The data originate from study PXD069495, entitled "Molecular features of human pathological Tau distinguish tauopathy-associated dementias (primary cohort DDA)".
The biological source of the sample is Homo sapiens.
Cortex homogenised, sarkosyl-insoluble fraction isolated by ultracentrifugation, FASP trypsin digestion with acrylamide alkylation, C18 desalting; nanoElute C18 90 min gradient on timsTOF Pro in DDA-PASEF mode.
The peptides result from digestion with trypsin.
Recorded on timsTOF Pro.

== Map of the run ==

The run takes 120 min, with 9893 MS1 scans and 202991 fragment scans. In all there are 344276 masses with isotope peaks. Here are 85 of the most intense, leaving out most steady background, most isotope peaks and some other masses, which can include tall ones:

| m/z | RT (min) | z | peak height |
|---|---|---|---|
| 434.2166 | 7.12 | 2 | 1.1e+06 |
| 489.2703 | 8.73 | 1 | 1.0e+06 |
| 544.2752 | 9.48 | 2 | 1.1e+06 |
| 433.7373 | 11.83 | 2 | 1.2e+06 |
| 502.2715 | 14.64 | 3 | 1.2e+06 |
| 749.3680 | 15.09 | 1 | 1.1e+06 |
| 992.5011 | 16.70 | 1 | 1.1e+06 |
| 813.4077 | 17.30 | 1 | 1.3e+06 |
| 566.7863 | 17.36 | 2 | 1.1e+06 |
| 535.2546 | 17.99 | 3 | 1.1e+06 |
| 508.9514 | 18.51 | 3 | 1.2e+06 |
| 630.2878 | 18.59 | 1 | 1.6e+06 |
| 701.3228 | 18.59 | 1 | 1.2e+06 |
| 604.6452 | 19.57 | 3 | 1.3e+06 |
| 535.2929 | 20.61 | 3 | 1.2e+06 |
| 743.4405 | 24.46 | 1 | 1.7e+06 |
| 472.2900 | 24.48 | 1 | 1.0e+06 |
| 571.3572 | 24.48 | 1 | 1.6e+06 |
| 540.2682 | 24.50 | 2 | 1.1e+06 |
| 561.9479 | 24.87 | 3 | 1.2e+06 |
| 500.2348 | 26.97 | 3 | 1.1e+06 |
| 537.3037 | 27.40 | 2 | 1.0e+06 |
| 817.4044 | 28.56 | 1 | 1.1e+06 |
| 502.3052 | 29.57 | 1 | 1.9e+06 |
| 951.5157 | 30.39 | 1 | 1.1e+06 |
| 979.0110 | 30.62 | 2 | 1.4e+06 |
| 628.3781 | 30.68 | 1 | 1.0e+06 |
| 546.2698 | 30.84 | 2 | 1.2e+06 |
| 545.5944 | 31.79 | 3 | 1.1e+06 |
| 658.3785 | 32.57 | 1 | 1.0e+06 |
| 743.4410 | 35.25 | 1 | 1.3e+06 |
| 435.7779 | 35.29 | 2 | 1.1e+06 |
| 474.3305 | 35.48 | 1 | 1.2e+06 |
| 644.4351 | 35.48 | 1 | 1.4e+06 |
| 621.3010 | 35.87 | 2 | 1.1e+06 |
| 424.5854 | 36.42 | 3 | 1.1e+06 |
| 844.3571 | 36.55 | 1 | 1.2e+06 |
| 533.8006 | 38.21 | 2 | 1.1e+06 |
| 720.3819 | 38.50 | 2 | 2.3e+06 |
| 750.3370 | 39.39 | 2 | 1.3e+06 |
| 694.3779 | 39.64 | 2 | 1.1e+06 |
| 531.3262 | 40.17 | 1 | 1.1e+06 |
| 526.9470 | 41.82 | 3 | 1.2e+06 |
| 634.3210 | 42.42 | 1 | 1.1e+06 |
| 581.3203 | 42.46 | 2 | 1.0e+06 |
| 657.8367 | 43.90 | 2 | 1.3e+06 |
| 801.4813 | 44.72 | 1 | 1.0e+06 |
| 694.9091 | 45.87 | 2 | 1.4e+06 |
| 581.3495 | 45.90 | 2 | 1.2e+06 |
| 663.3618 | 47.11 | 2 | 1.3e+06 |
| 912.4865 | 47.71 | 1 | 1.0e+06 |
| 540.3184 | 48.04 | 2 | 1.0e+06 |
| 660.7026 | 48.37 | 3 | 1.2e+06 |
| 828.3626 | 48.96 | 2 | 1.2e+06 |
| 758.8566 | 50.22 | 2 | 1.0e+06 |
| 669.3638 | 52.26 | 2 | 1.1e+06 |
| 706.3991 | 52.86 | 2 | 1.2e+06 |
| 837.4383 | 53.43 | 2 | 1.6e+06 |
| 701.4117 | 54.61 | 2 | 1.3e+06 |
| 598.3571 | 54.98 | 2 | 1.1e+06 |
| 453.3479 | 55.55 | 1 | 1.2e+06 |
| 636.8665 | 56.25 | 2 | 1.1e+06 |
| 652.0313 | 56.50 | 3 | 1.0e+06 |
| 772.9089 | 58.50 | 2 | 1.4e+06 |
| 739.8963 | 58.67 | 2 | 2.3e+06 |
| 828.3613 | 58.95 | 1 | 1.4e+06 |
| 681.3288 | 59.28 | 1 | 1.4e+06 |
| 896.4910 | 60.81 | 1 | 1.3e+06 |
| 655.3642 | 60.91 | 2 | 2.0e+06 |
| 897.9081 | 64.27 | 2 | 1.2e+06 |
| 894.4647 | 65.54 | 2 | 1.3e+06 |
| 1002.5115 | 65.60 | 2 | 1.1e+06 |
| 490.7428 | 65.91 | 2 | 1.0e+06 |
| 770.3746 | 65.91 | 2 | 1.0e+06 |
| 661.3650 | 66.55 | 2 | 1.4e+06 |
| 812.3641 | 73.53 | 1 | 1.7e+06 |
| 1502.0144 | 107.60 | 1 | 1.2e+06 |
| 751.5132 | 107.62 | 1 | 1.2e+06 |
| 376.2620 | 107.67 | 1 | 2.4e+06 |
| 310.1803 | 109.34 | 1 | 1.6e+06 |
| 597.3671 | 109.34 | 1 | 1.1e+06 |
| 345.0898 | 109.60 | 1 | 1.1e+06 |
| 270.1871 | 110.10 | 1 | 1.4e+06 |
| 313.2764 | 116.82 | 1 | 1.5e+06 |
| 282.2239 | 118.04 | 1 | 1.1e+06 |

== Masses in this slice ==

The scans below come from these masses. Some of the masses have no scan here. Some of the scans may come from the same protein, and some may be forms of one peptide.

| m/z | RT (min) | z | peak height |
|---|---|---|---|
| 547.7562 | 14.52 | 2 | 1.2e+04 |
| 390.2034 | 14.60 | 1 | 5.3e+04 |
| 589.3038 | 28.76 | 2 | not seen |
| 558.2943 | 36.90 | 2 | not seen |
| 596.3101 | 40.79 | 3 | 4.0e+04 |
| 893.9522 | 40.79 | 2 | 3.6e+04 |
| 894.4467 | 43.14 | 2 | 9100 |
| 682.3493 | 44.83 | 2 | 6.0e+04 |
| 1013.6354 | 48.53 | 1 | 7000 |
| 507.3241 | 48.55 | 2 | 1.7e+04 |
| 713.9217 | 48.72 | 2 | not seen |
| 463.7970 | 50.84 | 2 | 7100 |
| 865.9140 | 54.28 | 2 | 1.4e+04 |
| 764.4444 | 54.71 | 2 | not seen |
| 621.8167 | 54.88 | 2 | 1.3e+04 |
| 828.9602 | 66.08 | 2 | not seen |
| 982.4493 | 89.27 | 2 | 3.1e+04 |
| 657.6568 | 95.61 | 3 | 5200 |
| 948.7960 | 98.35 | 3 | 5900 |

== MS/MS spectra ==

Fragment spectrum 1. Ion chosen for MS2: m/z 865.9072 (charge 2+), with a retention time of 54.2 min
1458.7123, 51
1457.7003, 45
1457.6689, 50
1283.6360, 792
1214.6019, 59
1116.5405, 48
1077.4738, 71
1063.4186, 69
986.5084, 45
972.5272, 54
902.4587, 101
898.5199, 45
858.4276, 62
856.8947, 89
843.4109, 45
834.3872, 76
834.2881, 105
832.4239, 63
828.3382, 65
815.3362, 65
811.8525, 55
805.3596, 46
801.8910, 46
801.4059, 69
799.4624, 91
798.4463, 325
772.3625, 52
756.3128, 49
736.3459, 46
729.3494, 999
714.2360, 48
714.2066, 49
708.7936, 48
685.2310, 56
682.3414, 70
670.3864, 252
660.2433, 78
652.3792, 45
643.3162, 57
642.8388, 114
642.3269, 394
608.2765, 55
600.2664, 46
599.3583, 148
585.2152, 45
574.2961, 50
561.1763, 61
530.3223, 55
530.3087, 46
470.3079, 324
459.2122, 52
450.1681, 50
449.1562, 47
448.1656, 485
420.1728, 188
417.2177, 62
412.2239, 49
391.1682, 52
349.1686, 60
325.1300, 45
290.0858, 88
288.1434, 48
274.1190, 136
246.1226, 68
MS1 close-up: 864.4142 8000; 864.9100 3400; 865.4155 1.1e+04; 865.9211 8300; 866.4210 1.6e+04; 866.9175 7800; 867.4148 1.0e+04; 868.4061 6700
ID: SWC[Propionamide]PDC[Propionamide]VQAEPVVR
Reliability: 0.99
Assignments: 246.12 (a2+), 274.12 (b2+), 420.17 (a3+), 448.17 (b3+), 470.31 (y4+), 561.18 (int(C[Propionamide]PDC[Propionamide])), 599.36 (y5+), 642.33 (y11++), 652.38 (y6-H2O+), 660.24 (b5+), 670.39 (y6+), 729.35 (y12++), 798.45 (y7+), 834.29 (b6+), 856.89 (p-H2O++), 1283.64 (y11+), 1457.70 (y12+), 1458.71 (y12+ isotope)

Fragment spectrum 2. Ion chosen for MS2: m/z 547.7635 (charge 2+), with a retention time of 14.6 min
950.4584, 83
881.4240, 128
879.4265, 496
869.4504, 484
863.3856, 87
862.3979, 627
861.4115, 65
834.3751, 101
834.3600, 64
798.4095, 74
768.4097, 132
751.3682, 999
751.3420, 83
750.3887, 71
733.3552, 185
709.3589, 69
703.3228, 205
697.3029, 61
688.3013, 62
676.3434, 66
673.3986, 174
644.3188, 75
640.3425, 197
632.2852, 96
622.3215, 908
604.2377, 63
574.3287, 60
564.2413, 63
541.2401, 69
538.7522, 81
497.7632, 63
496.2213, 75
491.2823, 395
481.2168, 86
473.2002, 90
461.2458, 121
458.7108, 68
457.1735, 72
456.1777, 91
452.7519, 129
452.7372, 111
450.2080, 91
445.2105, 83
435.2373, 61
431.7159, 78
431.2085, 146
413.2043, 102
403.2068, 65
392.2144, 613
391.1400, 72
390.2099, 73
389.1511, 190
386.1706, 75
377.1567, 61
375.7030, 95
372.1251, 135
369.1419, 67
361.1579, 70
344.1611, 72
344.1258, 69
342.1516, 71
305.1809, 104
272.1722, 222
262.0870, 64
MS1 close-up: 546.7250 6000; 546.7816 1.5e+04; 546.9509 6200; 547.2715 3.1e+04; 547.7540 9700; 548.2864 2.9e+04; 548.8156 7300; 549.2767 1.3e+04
ID: SGAQEMVSSAK
Reliability: 0.99
Assignments: 305.18 (y3+), 344.16 (b4+), 389.15 (int(QEM)), 392.21 (y4+), 431.21 (y8-H2O++), 456.18 (b5-NH3+), 473.20 (b5+), 491.28 (y5+), 538.75 (p-H2O++), 604.24 (b6+), 622.32 (y6+), 733.36 (y7-H2O+), 751.37 (y7+), 861.41 (y8-H2O+), 862.40 (y8-NH3+), 879.43 (y8+), 950.46 (y9+)

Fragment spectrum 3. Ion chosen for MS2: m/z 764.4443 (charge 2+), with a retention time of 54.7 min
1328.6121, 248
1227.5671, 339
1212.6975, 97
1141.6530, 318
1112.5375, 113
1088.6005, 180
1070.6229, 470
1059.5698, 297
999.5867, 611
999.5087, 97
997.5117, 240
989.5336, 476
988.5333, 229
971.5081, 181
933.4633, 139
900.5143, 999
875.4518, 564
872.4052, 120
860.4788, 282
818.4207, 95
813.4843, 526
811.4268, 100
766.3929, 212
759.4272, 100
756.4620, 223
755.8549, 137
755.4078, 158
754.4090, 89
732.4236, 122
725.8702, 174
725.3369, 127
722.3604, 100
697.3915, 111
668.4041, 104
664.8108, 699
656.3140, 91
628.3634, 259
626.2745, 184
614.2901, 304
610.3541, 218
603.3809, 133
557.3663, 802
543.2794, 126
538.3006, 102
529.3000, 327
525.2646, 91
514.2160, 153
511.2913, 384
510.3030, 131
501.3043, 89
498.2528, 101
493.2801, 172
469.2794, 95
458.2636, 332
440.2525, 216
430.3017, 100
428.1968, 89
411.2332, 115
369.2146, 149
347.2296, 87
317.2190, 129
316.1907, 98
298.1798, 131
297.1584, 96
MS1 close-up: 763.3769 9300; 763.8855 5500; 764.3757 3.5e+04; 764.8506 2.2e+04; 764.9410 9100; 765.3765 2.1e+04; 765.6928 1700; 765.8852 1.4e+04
ID: TLTAAAVSGAQPILSK
Reliability: 0.99
Assignments: 297.16 (int(AQP)), 298.18 (b3-H2O+), 316.19 (b3+), 347.23 (y3+), 369.21 (b4-H2O+), 440.25 (b5-H2O+), 458.26 (b5+), 501.30 (a6+), 511.29 (b6-H2O+), 529.30 (b6+), 557.37 (y5+), 610.35 (b7-H2O+), 628.36 (b7+), 668.40 (y6-NH3+), 697.39 (b8-H2O+), 754.41 (b9-H2O+), 756.46 (y7+), 813.48 (y8+), 900.51 (y9+), 971.51 (b11+), 999.59 (y10+), 1070.62 (y11+), 1141.65 (y12+), 1212.70 (y13+)

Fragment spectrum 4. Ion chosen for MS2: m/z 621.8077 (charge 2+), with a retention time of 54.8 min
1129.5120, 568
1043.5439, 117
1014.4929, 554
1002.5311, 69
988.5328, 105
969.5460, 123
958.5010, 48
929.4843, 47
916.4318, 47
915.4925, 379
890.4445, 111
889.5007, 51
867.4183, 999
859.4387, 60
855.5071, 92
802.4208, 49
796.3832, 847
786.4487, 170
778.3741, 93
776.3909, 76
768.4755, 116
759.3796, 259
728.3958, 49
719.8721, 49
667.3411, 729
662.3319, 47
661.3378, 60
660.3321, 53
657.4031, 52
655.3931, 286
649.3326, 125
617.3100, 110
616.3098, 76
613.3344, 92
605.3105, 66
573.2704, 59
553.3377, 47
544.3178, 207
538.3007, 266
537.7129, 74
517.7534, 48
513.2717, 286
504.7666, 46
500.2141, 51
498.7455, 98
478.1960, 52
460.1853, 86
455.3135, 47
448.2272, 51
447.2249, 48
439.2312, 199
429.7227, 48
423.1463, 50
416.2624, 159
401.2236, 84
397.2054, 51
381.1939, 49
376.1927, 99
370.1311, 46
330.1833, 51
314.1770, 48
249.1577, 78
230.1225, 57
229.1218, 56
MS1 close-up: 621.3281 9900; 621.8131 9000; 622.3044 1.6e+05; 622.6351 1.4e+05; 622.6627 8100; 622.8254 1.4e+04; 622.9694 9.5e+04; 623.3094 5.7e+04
ID: IDFAEEVYTR
Reliability: 0.99
Assignments: 229.12 (b2+), 376.19 (b3+), 439.23 (y3+), 447.22 (b4+), 498.75 (y8-H2O++), 538.30 (y4+), 649.33 (y5-H2O+), 667.34 (y5+), 778.37 (y6-H2O+), 796.38 (y6+), 867.42 (y7+), 1014.49 (y8+), 1129.51 (y9+)

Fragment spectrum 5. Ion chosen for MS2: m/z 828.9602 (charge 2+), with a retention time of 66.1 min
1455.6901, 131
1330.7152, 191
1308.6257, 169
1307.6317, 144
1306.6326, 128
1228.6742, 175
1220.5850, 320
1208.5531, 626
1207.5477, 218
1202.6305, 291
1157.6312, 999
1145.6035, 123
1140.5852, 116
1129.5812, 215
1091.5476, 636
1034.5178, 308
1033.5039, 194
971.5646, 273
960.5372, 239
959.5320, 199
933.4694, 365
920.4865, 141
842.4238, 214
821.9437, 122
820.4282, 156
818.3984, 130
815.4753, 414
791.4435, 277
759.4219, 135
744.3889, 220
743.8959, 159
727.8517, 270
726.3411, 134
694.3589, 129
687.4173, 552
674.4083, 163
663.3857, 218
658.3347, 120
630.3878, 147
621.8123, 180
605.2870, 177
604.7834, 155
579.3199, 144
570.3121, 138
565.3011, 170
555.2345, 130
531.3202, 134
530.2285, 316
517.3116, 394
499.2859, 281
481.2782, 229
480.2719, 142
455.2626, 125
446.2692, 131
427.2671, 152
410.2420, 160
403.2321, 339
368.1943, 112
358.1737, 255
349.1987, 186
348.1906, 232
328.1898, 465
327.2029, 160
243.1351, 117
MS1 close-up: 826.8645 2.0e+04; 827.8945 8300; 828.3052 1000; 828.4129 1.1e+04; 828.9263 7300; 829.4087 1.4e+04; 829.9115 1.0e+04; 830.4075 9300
ID: LGVGGAGC[Propionamide]GVQGLASLAR
Reliability: 0.90
Assignments: 327.20 (b4+), 427.27 (a6+), 446.27 (y4+), 455.26 (b6+), 517.31 (y5+), 630.39 (y6+), 687.42 (y7+), 694.36 (y15++), 743.90 (y16++), 815.48 (y8+), 820.43 (p-NH3++), 842.42 (b10+), 971.56 (y10+), 1140.59 (b13+), 1145.60 (y11+), 1202.63 (y12+)

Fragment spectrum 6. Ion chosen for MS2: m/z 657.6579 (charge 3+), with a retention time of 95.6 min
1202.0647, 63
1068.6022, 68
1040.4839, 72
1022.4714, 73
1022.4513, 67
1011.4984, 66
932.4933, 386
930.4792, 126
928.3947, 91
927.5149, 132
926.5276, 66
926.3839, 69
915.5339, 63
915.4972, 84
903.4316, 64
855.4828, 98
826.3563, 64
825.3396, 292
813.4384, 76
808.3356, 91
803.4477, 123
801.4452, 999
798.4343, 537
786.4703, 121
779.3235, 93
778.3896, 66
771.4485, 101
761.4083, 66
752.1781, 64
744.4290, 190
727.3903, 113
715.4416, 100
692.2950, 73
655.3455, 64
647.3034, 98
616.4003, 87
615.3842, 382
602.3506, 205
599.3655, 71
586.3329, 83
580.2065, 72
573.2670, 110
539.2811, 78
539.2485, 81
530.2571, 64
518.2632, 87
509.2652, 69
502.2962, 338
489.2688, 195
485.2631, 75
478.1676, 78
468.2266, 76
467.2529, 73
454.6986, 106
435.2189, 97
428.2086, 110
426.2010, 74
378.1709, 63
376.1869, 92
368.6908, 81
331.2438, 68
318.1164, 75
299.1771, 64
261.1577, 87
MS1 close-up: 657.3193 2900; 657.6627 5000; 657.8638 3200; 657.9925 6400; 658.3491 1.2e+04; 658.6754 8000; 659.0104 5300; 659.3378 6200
ID: FSLSC[Propionamide]SETLMGELGNIAK
Reliability: 0.90
Assignments: 435.22 (b4+), 485.26 (y5-NH3+), 502.30 (y5+), 615.38 (y6+), 727.39 (y7-NH3+), 744.43 (y7+), 801.45 (y8+), 825.34 (b7+), 903.43 (y17-H2O++), 926.38 (b8+), 932.49 (y9+)
Probably mixed in: KIEDLGAAMEEALILDNK, 3+, precursor 658.34. Ions: 489.27 (y4+), 602.35 (y5+), 786.47 (y7+), 798.43 (b8+)

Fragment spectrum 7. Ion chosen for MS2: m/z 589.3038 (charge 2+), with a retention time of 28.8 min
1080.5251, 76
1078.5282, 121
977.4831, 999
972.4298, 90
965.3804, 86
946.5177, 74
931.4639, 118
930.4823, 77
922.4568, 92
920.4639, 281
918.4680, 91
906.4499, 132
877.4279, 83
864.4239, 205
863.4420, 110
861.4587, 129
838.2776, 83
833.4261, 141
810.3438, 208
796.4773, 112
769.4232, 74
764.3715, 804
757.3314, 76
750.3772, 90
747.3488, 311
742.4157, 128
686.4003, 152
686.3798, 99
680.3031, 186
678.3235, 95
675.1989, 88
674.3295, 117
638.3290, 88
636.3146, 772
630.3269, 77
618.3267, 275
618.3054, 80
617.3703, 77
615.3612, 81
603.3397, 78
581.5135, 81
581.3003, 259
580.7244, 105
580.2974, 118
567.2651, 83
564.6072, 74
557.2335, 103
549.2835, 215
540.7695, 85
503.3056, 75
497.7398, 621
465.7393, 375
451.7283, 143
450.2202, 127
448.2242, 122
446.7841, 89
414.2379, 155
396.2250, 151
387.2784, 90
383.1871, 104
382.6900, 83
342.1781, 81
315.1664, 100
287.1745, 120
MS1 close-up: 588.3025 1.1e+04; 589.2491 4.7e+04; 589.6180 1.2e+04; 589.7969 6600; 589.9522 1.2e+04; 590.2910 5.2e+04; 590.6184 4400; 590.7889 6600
ID: VTGGVQSVMGSR
Reliability: 0.99
Assignments: 287.17 (a4+), 315.17 (b4+), 342.18 (int(GGVQ)), 382.69 (y7++), 396.23 (b5-H2O+), 414.24 (b5+), 450.22 (y4+), 451.73 (y9-H2O++), 549.28 (y5+), 580.30 (p-H2O++), 618.31 (y6-H2O+), 636.31 (y6+), 747.35 (y7-NH3+), 764.37 (y7+), 863.44 (y8+), 920.46 (y9+), 977.48 (y10+), 1078.53 (y11+)

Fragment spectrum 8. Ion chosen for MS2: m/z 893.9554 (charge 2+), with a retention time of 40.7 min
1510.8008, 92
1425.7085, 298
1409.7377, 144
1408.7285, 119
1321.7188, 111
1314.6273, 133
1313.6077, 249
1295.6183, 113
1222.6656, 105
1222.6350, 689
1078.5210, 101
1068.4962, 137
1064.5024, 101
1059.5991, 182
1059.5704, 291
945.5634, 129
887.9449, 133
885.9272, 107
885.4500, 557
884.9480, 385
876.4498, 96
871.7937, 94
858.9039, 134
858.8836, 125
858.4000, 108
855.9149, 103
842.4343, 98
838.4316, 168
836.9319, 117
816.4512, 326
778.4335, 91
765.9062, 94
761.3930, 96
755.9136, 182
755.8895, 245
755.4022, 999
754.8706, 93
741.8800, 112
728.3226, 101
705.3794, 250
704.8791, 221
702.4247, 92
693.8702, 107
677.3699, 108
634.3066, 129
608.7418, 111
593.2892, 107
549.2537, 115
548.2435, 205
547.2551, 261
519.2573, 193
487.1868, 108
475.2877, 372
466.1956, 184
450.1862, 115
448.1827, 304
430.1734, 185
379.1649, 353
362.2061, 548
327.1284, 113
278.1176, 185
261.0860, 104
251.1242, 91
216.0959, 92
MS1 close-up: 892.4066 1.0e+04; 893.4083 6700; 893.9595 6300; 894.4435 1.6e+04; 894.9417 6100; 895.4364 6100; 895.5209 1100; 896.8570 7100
ID: NYTSVYDKNNLLTNK
Reliability: 0.99
Assignments: 261.09 (b2-NH3+), 278.12 (b2+), 362.21 (y3+), 379.16 (b3+), 448.18 (b4-H2O+), 466.20 (b4+), 475.29 (y4+), 547.26 (b5-H2O+), 548.24 (b5-NH3+), 702.42 (y6+), 704.88 (y12++), 705.38 (y12++ isotope), 728.32 (b6+), 754.87 (b13-H2O++), 755.40 (y13++), 816.45 (y7+), 836.93 (y14++), 884.95 (p-H2O++), 885.45 (p-NH3++), 1059.57 (y9+), 1222.64 (y10+), 1321.72 (y11+), 1408.73 (y12+), 1409.74 (y12+ isotope), 1425.71 (b12+)

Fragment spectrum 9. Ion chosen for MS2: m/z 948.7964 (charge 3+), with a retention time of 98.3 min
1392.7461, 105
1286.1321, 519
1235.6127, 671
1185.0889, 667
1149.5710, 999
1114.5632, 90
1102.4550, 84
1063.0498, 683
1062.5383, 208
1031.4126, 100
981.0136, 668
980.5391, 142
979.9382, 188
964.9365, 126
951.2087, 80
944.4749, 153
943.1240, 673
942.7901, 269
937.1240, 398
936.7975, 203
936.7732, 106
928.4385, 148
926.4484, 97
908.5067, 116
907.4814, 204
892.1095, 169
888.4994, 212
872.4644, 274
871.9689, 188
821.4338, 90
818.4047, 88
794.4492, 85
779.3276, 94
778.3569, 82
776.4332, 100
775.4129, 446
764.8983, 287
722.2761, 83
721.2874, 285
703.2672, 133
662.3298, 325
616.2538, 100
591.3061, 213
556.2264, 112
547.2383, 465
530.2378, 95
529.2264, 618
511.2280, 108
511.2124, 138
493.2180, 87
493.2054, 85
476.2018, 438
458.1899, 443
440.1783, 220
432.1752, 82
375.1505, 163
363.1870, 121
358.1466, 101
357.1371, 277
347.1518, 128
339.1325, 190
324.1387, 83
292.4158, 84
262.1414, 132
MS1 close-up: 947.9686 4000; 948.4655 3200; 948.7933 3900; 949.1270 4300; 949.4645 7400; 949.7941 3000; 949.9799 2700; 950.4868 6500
ID: N[Deamidated]GTTTAC[Propionamide]YFATIHTDSSLLLADITDK
Reliability: 0.98
Assignments: 262.14 (y2+), 357.14 (b4-H2O+), 363.19 (y3+), 375.15 (b4+), 458.19 (b5-H2O+), 476.20 (b5+), 529.23 (b6-H2O+), 547.24 (b6+), 556.23 (int(AC[Propionamide]YF)), 591.31 (y5+), 662.33 (y6+), 703.27 (b7-H2O+), 721.29 (b7+), 764.90 (y14++), 775.41 (y7+), 821.43 (y15++), 871.97 (y16++), 872.46 (y16++ isotope), 888.50 (y8+), 907.48 (y17++), 942.79 (p-H2O+++), 943.12 (p-NH3+++), 981.01 (y18++), 1031.41 (b9+), 1062.54 (y19++), 1102.46 (b10+), 1149.57 (y20++), 1185.09 (y21++), 1235.61 (y22++), 1286.13 (y23++)

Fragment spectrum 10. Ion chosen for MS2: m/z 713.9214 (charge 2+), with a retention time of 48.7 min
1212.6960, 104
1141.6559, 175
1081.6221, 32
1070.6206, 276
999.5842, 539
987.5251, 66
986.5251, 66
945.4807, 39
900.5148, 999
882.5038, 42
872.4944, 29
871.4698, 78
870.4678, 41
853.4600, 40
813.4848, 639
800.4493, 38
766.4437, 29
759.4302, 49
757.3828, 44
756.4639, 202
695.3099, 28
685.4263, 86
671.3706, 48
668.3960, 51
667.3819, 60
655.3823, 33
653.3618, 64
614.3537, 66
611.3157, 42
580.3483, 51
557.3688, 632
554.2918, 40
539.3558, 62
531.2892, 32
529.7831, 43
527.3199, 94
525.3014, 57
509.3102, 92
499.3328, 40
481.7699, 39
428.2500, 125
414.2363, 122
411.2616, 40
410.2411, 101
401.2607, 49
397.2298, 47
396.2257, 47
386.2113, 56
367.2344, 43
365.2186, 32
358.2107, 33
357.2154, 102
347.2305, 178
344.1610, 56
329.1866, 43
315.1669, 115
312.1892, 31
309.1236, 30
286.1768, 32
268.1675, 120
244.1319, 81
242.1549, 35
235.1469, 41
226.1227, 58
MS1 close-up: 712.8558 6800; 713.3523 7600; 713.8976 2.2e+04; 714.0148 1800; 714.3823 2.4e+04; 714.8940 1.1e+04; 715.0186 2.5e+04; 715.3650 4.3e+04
Compared with scan 3, the neutral mass is about 101.05 Da lighter. Recurring here: that scan's y5+, y7+, y8+, y9+, y10+, y11+, y12+ and y13+. Shifted by that mass: that scan's b5+ to 357.22 (b4+ here), b6+ to 428.25 (b5+ here), b7+ to 527.32 (b6+ here), b11+ to 870.47 (b10+ here).
ID: LTAAAVSGAQPILSK
Reliability: 0.99
Assignments: 244.13 (int(TAA)), 268.17 (b3-H2O+), 286.18 (b3+), 315.17 (int(TAAA)), 347.23 (y3+), 357.22 (b4+), 410.24 (b5-H2O+), 411.26 (int(PILS)), 428.25 (b5+), 509.31 (b6-H2O+), 527.32 (b6+), 539.36 (y5-H2O+), 557.37 (y5+), 614.35 (b7+), 653.36 (b8-H2O+), 668.40 (y6-NH3+), 671.37 (b8+), 685.43 (y6+), 756.46 (y7+), 813.48 (y8+), 870.47 (b10+), 882.50 (y9-H2O+), 900.51 (y9+), 999.58 (y10+), 1070.62 (y11+), 1141.66 (y12+), 1212.70 (y13+)

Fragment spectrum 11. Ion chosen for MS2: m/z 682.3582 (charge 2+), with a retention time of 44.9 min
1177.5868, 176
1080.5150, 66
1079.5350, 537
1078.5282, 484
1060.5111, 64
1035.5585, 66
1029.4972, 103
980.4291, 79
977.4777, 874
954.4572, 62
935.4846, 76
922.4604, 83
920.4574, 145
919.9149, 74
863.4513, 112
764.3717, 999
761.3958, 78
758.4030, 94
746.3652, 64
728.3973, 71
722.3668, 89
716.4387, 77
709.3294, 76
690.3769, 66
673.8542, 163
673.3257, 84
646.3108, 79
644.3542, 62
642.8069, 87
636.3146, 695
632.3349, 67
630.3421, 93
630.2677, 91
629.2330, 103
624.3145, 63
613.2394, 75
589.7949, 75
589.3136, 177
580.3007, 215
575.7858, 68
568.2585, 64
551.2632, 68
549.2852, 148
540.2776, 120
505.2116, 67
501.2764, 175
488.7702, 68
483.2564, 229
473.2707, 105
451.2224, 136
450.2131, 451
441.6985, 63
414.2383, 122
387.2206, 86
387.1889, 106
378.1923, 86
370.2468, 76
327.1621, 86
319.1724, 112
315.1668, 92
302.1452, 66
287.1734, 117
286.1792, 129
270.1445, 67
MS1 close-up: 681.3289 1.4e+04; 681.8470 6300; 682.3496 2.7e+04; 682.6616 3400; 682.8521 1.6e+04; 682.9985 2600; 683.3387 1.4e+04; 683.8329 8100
Against scan 7, this peptide measures about 186.11 Da heavier. The peaks in common include scan 7's y4+, y5+, y6+, y7+, y8+, y9+, y10+ and y11+. Shifted by that mass: that scan's b4+ to 501.28 (b6+ here).
ID: SVVTGGVQSVMGSR
Reliability: 0.99
Assignments: 286.18 (b3+), 302.15 (y3-NH3+), 315.17 (int(VQS)), 319.17 (y3+), 387.22 (b4+), 414.24 (int(VQSV)), 450.21 (y4+), 473.27 (a6+), 483.26 (b6-H2O+), 501.28 (b6+), 549.29 (y5+), 580.30 (y12-H2O++), 589.31 (y12++), 636.31 (y6+), 728.40 (b8+), 746.37 (y7-H2O+), 764.37 (y7+), 863.45 (y8+), 920.46 (y9+), 977.48 (y10+), 1060.51 (y11-H2O+), 1078.53 (y11+), 1079.54 (y11+ isotope), 1177.59 (y12+)

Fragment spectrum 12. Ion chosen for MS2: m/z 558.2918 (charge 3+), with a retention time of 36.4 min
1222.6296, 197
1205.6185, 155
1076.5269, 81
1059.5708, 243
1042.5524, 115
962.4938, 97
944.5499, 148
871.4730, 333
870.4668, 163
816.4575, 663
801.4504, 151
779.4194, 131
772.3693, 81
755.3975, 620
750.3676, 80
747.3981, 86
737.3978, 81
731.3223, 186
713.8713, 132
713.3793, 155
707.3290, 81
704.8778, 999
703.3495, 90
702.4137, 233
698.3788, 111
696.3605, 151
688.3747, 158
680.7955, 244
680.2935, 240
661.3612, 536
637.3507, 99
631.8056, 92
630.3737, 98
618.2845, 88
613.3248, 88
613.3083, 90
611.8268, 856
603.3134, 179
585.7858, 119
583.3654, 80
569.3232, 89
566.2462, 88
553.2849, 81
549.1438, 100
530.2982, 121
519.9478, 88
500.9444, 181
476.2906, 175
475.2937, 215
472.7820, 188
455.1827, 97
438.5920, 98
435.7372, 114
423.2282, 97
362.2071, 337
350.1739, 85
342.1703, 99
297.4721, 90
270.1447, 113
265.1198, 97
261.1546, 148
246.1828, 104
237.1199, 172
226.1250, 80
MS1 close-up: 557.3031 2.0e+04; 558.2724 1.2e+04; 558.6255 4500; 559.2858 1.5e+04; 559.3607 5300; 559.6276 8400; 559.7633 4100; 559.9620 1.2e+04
Against scan 8, this peptide measures about 114.04 Da lighter. The peaks in common include that scan's y3+, y4+, y6+, y7+, y9+, y10+, y12++ and y13++. Moved by the same mass: scan 8's b3+ to 265.12 (b2+ here).
ID: YTSVYDKNNLLTNK
Reliability: 0.99
Assignments: 237.12 (a2+), 261.15 (y2+), 265.12 (b2+), 350.17 (int(SVY)), 362.21 (y3+), 472.78 (y8++), 475.29 (y4+), 530.30 (y9++), 603.31 (y10-NH3++), 611.83 (y10++), 661.36 (y11++), 696.36 (y12-NH3++), 702.41 (y6+), 704.88 (y12++), 755.40 (y13++), 816.46 (y7+), 944.55 (y8+), 1042.55 (y9-NH3+), 1059.57 (y9+), 1205.62 (y10-NH3+), 1222.63 (y10+)

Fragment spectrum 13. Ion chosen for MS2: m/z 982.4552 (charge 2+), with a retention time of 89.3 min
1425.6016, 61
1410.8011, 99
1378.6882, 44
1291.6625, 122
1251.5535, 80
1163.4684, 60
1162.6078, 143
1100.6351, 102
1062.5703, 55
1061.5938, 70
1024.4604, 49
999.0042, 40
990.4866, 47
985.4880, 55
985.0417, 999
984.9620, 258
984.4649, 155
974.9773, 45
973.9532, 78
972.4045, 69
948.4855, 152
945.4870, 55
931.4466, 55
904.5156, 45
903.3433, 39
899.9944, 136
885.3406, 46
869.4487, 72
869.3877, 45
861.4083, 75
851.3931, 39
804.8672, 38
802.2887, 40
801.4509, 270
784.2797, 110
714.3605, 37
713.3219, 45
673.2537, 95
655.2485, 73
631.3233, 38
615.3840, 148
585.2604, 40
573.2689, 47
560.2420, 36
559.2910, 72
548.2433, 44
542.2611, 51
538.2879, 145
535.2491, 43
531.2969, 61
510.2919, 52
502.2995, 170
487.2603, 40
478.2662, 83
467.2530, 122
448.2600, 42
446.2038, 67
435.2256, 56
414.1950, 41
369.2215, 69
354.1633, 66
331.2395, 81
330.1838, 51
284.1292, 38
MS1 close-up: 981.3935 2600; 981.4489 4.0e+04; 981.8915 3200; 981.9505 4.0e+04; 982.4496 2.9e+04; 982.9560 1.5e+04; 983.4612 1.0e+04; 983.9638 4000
Relative to scan 6, this peptide measures about 7.06 Da lighter. Recurring here: that scan's b4+, y5+, y6+ and y8+.
ID: FSLSC[Trioxidation]SETLM[Oxidation]GELGNIAK
Reliability: 0.90
Assignments: 330.18 (b3-H2O+), 331.24 (y3+), 435.23 (b4+), 502.30 (y5+), 615.38 (y6+), 655.25 (b6-H2O+), 673.25 (b6+), 784.28 (b7-H2O+), 801.45 (y8+), 802.29 (b7+), 885.34 (b8-H2O+), 903.34 (b8+), 948.49 (y9+), 973.95 (p-NH3++), 1162.61 (y11+), 1163.47 (b10+), 1291.66 (y12+), 1378.69 (y13+)

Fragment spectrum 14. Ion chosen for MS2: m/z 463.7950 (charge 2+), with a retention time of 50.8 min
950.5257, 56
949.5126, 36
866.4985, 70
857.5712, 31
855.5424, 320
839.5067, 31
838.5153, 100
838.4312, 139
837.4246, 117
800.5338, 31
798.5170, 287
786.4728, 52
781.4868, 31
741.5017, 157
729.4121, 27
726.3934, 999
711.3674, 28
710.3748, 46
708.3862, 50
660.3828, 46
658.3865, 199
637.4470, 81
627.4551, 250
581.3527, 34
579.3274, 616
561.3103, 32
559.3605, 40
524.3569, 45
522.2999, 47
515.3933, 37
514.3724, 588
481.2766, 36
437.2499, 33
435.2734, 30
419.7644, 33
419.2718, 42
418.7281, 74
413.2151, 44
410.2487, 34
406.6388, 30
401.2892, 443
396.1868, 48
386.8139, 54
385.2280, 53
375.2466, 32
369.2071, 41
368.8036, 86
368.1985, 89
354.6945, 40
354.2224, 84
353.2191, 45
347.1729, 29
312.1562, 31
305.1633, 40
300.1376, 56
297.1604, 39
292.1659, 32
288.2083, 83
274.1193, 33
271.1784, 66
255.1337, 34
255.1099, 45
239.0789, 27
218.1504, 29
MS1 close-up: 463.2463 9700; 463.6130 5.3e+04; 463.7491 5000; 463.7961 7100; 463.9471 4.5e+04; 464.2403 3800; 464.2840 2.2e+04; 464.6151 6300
ID: AGGNLLILR
Reliability: 0.99
Assignments: 271.18 (y2-NH3+), 288.21 (y2+), 396.19 (b5-NH3+), 401.29 (y3+), 413.22 (b5+), 419.76 (y8-NH3++), 514.37 (y4+), 627.46 (y5+), 741.50 (y6+), 781.49 (y7-NH3+), 798.52 (y7+), 838.52 (y8-NH3+), 855.54 (y8+)

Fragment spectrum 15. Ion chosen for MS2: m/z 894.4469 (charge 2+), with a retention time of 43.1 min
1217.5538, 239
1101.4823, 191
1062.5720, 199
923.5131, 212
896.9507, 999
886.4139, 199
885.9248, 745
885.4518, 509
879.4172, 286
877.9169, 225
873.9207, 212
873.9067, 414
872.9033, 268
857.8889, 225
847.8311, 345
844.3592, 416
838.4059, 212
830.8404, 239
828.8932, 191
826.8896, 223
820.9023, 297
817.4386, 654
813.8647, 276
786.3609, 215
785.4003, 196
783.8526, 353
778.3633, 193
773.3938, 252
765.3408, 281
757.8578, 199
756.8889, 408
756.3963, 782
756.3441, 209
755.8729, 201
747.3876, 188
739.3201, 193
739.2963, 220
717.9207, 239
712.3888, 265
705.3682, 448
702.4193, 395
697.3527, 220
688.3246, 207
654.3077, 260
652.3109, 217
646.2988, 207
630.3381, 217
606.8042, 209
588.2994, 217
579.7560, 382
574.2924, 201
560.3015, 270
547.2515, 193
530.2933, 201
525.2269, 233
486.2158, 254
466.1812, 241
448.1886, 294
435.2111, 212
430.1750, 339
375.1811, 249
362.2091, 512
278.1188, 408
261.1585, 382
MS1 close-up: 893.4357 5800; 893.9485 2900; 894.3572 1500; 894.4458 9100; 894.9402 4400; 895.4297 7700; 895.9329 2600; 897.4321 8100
Against scan 8, the neutral mass is about 0.98 Da heavier. Recurring here: scan 8's b2+, y3+ and y6+. Shifted by that mass, divided by the ion's charge: that scan's y7+ to 817.44, y12++ to 705.37.
ID: NYTSVYDKN[Deamidated]NLLTNK
Reliability: 0.50
Assignments: 261.16 (y2+), 278.12 (b2+), 362.21 (y3+), 448.19 (b4-H2O+), 547.25 (b5-H2O+), 702.42 (y6+), 705.37 (y12++), 747.39 (y13-NH3++), 755.87 (b13-NH3++), 817.44 (y7+), 828.89 (y14-NH3++), 885.45 (p-H2O++), 885.92 (p-NH3++)

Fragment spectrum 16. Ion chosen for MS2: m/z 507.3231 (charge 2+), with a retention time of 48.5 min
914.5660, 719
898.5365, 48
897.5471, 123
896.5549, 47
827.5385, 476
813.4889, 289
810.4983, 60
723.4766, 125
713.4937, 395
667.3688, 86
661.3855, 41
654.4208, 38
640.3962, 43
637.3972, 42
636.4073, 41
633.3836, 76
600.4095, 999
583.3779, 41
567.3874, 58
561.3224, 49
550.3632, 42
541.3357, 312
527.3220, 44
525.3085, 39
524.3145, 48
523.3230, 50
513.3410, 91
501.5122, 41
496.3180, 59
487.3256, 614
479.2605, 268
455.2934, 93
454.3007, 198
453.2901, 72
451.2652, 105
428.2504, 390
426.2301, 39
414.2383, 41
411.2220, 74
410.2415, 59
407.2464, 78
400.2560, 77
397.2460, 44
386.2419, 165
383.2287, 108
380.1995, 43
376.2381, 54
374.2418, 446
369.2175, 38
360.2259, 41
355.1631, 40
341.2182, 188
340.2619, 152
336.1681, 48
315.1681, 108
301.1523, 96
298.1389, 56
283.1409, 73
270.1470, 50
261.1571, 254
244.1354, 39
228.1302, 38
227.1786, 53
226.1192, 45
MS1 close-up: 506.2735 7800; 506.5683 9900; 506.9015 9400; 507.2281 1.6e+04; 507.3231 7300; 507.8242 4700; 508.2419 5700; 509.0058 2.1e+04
ID: VSNILLINK
Reliability: 0.99
Assignments: 227.18 (int(IL)), 261.16 (y2+), 283.14 (b3-H2O+), 301.15 (b3+), 315.17 (int(SNI)), 340.26 (int(ILL)), 341.22 (int(NIL)), 374.24 (y3+), 386.24 (a4+), 414.24 (b4+), 428.25 (int(SNIL)), 454.30 (int(NILL)), 487.33 (y4+), 527.32 (b5+), 583.38 (y5-NH3+), 600.41 (y5+), 713.49 (y6+), 827.54 (y7+), 896.55 (y8-H2O+), 897.55 (y8-NH3+), 914.57 (y8+)

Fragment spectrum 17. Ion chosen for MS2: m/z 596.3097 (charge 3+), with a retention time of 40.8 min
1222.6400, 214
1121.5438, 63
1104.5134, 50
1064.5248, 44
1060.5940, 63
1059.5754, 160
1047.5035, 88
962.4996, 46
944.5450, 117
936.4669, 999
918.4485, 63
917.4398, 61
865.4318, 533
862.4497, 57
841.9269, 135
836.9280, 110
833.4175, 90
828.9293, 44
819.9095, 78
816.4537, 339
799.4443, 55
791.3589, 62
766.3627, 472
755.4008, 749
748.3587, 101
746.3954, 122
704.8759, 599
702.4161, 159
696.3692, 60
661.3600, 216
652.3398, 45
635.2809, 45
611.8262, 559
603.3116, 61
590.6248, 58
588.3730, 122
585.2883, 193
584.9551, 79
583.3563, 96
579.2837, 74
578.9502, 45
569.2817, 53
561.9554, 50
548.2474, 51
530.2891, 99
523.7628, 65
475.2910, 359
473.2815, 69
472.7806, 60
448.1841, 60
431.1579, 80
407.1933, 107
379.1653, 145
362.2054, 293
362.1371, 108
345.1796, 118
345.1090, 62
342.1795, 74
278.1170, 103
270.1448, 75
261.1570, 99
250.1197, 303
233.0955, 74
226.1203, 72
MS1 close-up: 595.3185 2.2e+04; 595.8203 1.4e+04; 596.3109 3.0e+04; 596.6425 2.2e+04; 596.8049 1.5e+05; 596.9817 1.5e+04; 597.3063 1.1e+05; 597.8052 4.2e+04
The same neutral mass as scan 8, at another charge and at about the same time. Recurring here: scan 8's y4+, y6+, y7+, y9+, y10+, y12++, y13++ and y14++.
ID: NYTSVYDKNNLLTNK
Reliability: 0.99
Assignments: 250.12 (a2+), 261.16 (y2+), 278.12 (b2+), 342.18 (int(NNL)), 345.18 (y3-NH3+), 362.14 (b3-NH3+), 362.21 (y3+), 379.17 (b3+), 407.19 (int(YDK)), 448.18 (b4-H2O+), 472.78 (y8++), 473.28 (y8++ isotope), 475.29 (y4+), 530.29 (y9++), 588.37 (y5+), 590.62 (p-NH3+++), 603.31 (y10-NH3++), 611.83 (y10++), 661.36 (y11++), 696.37 (y12-NH3++), 702.42 (y6+), 704.88 (y12++), 746.40 (y13-H2O++), 755.40 (y13++), 799.44 (y7-NH3+), 816.45 (y7+), 836.93 (y14++), 944.55 (y8+), 1059.58 (y9+), 1222.64 (y10+)

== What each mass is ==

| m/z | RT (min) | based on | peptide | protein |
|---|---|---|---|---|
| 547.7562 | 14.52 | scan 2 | SGAQEMVSSAK | PLIN3 |
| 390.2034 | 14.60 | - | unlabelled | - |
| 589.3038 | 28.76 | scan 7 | VTGGVQSVMGSR | PLIN3 |
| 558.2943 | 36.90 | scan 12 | YTSVYDKNNLLTNK | GDA |
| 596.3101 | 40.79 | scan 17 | NYTSVYDKNNLLTNK | GDA |
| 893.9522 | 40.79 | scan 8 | NYTSVYDKNNLLTNK | GDA |
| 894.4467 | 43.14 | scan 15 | NYTSVYDKN[Deamidated]NLLTNK (uncertain) | GDA, if the peptide is right |
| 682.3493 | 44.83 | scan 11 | SVVTGGVQSVMGSR | PLIN3 |
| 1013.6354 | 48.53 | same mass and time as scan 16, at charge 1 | VSNILLINK | GDA |
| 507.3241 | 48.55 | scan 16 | VSNILLINK | GDA |
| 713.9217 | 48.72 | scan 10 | LTAAAVSGAQPILSK | PLIN3 |
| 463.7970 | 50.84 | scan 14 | AGGNLLILR | FBXO41 |
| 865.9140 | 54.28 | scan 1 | SWC[Propionamide]PDC[Propionamide]VQAEPVVR | TXNDC17 |
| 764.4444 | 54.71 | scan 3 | TLTAAAVSGAQPILSK | PLIN3 |
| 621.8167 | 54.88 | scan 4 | IDFAEEVYTR | GDA |
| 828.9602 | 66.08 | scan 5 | LGVGGAGC[Propionamide]GVQGLASLAR | FBXO41 |
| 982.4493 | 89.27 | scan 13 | FSLSC[Trioxidation]SETLM[Oxidation]GELGNIAK | GDA |
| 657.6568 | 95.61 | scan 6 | FSLSC[Propionamide]SETLMGELGNIAK | GDA |
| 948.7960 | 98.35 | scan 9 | N[Deamidated]GTTTAC[Propionamide]YFATIHTDSSLLLADITDK | GDA |

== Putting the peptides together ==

- Scans 2, 3, 7, 10 and 11: 5 peptides of Perilipin-3 (PLIN3, O60664). These scans cover residues 69-84, 130-140 and 167-180 of its 434 residues.
- Scans 4, 6, 8, 9, 12, 13, 16 and 17: 6 peptides of Guanine deaminase (GDA, Q9Y2T3). These scans cover residues 117-126, 134-159, 214-231, 260-274 and 349-357 of its 454 residues. Scan 15 may belong here too.
- Scans 5 and 14: 2 peptides of F-box only protein 41 (FBXO41, Q8TF61). These scans cover residues 655-663 and 748-765 of its 875 residues.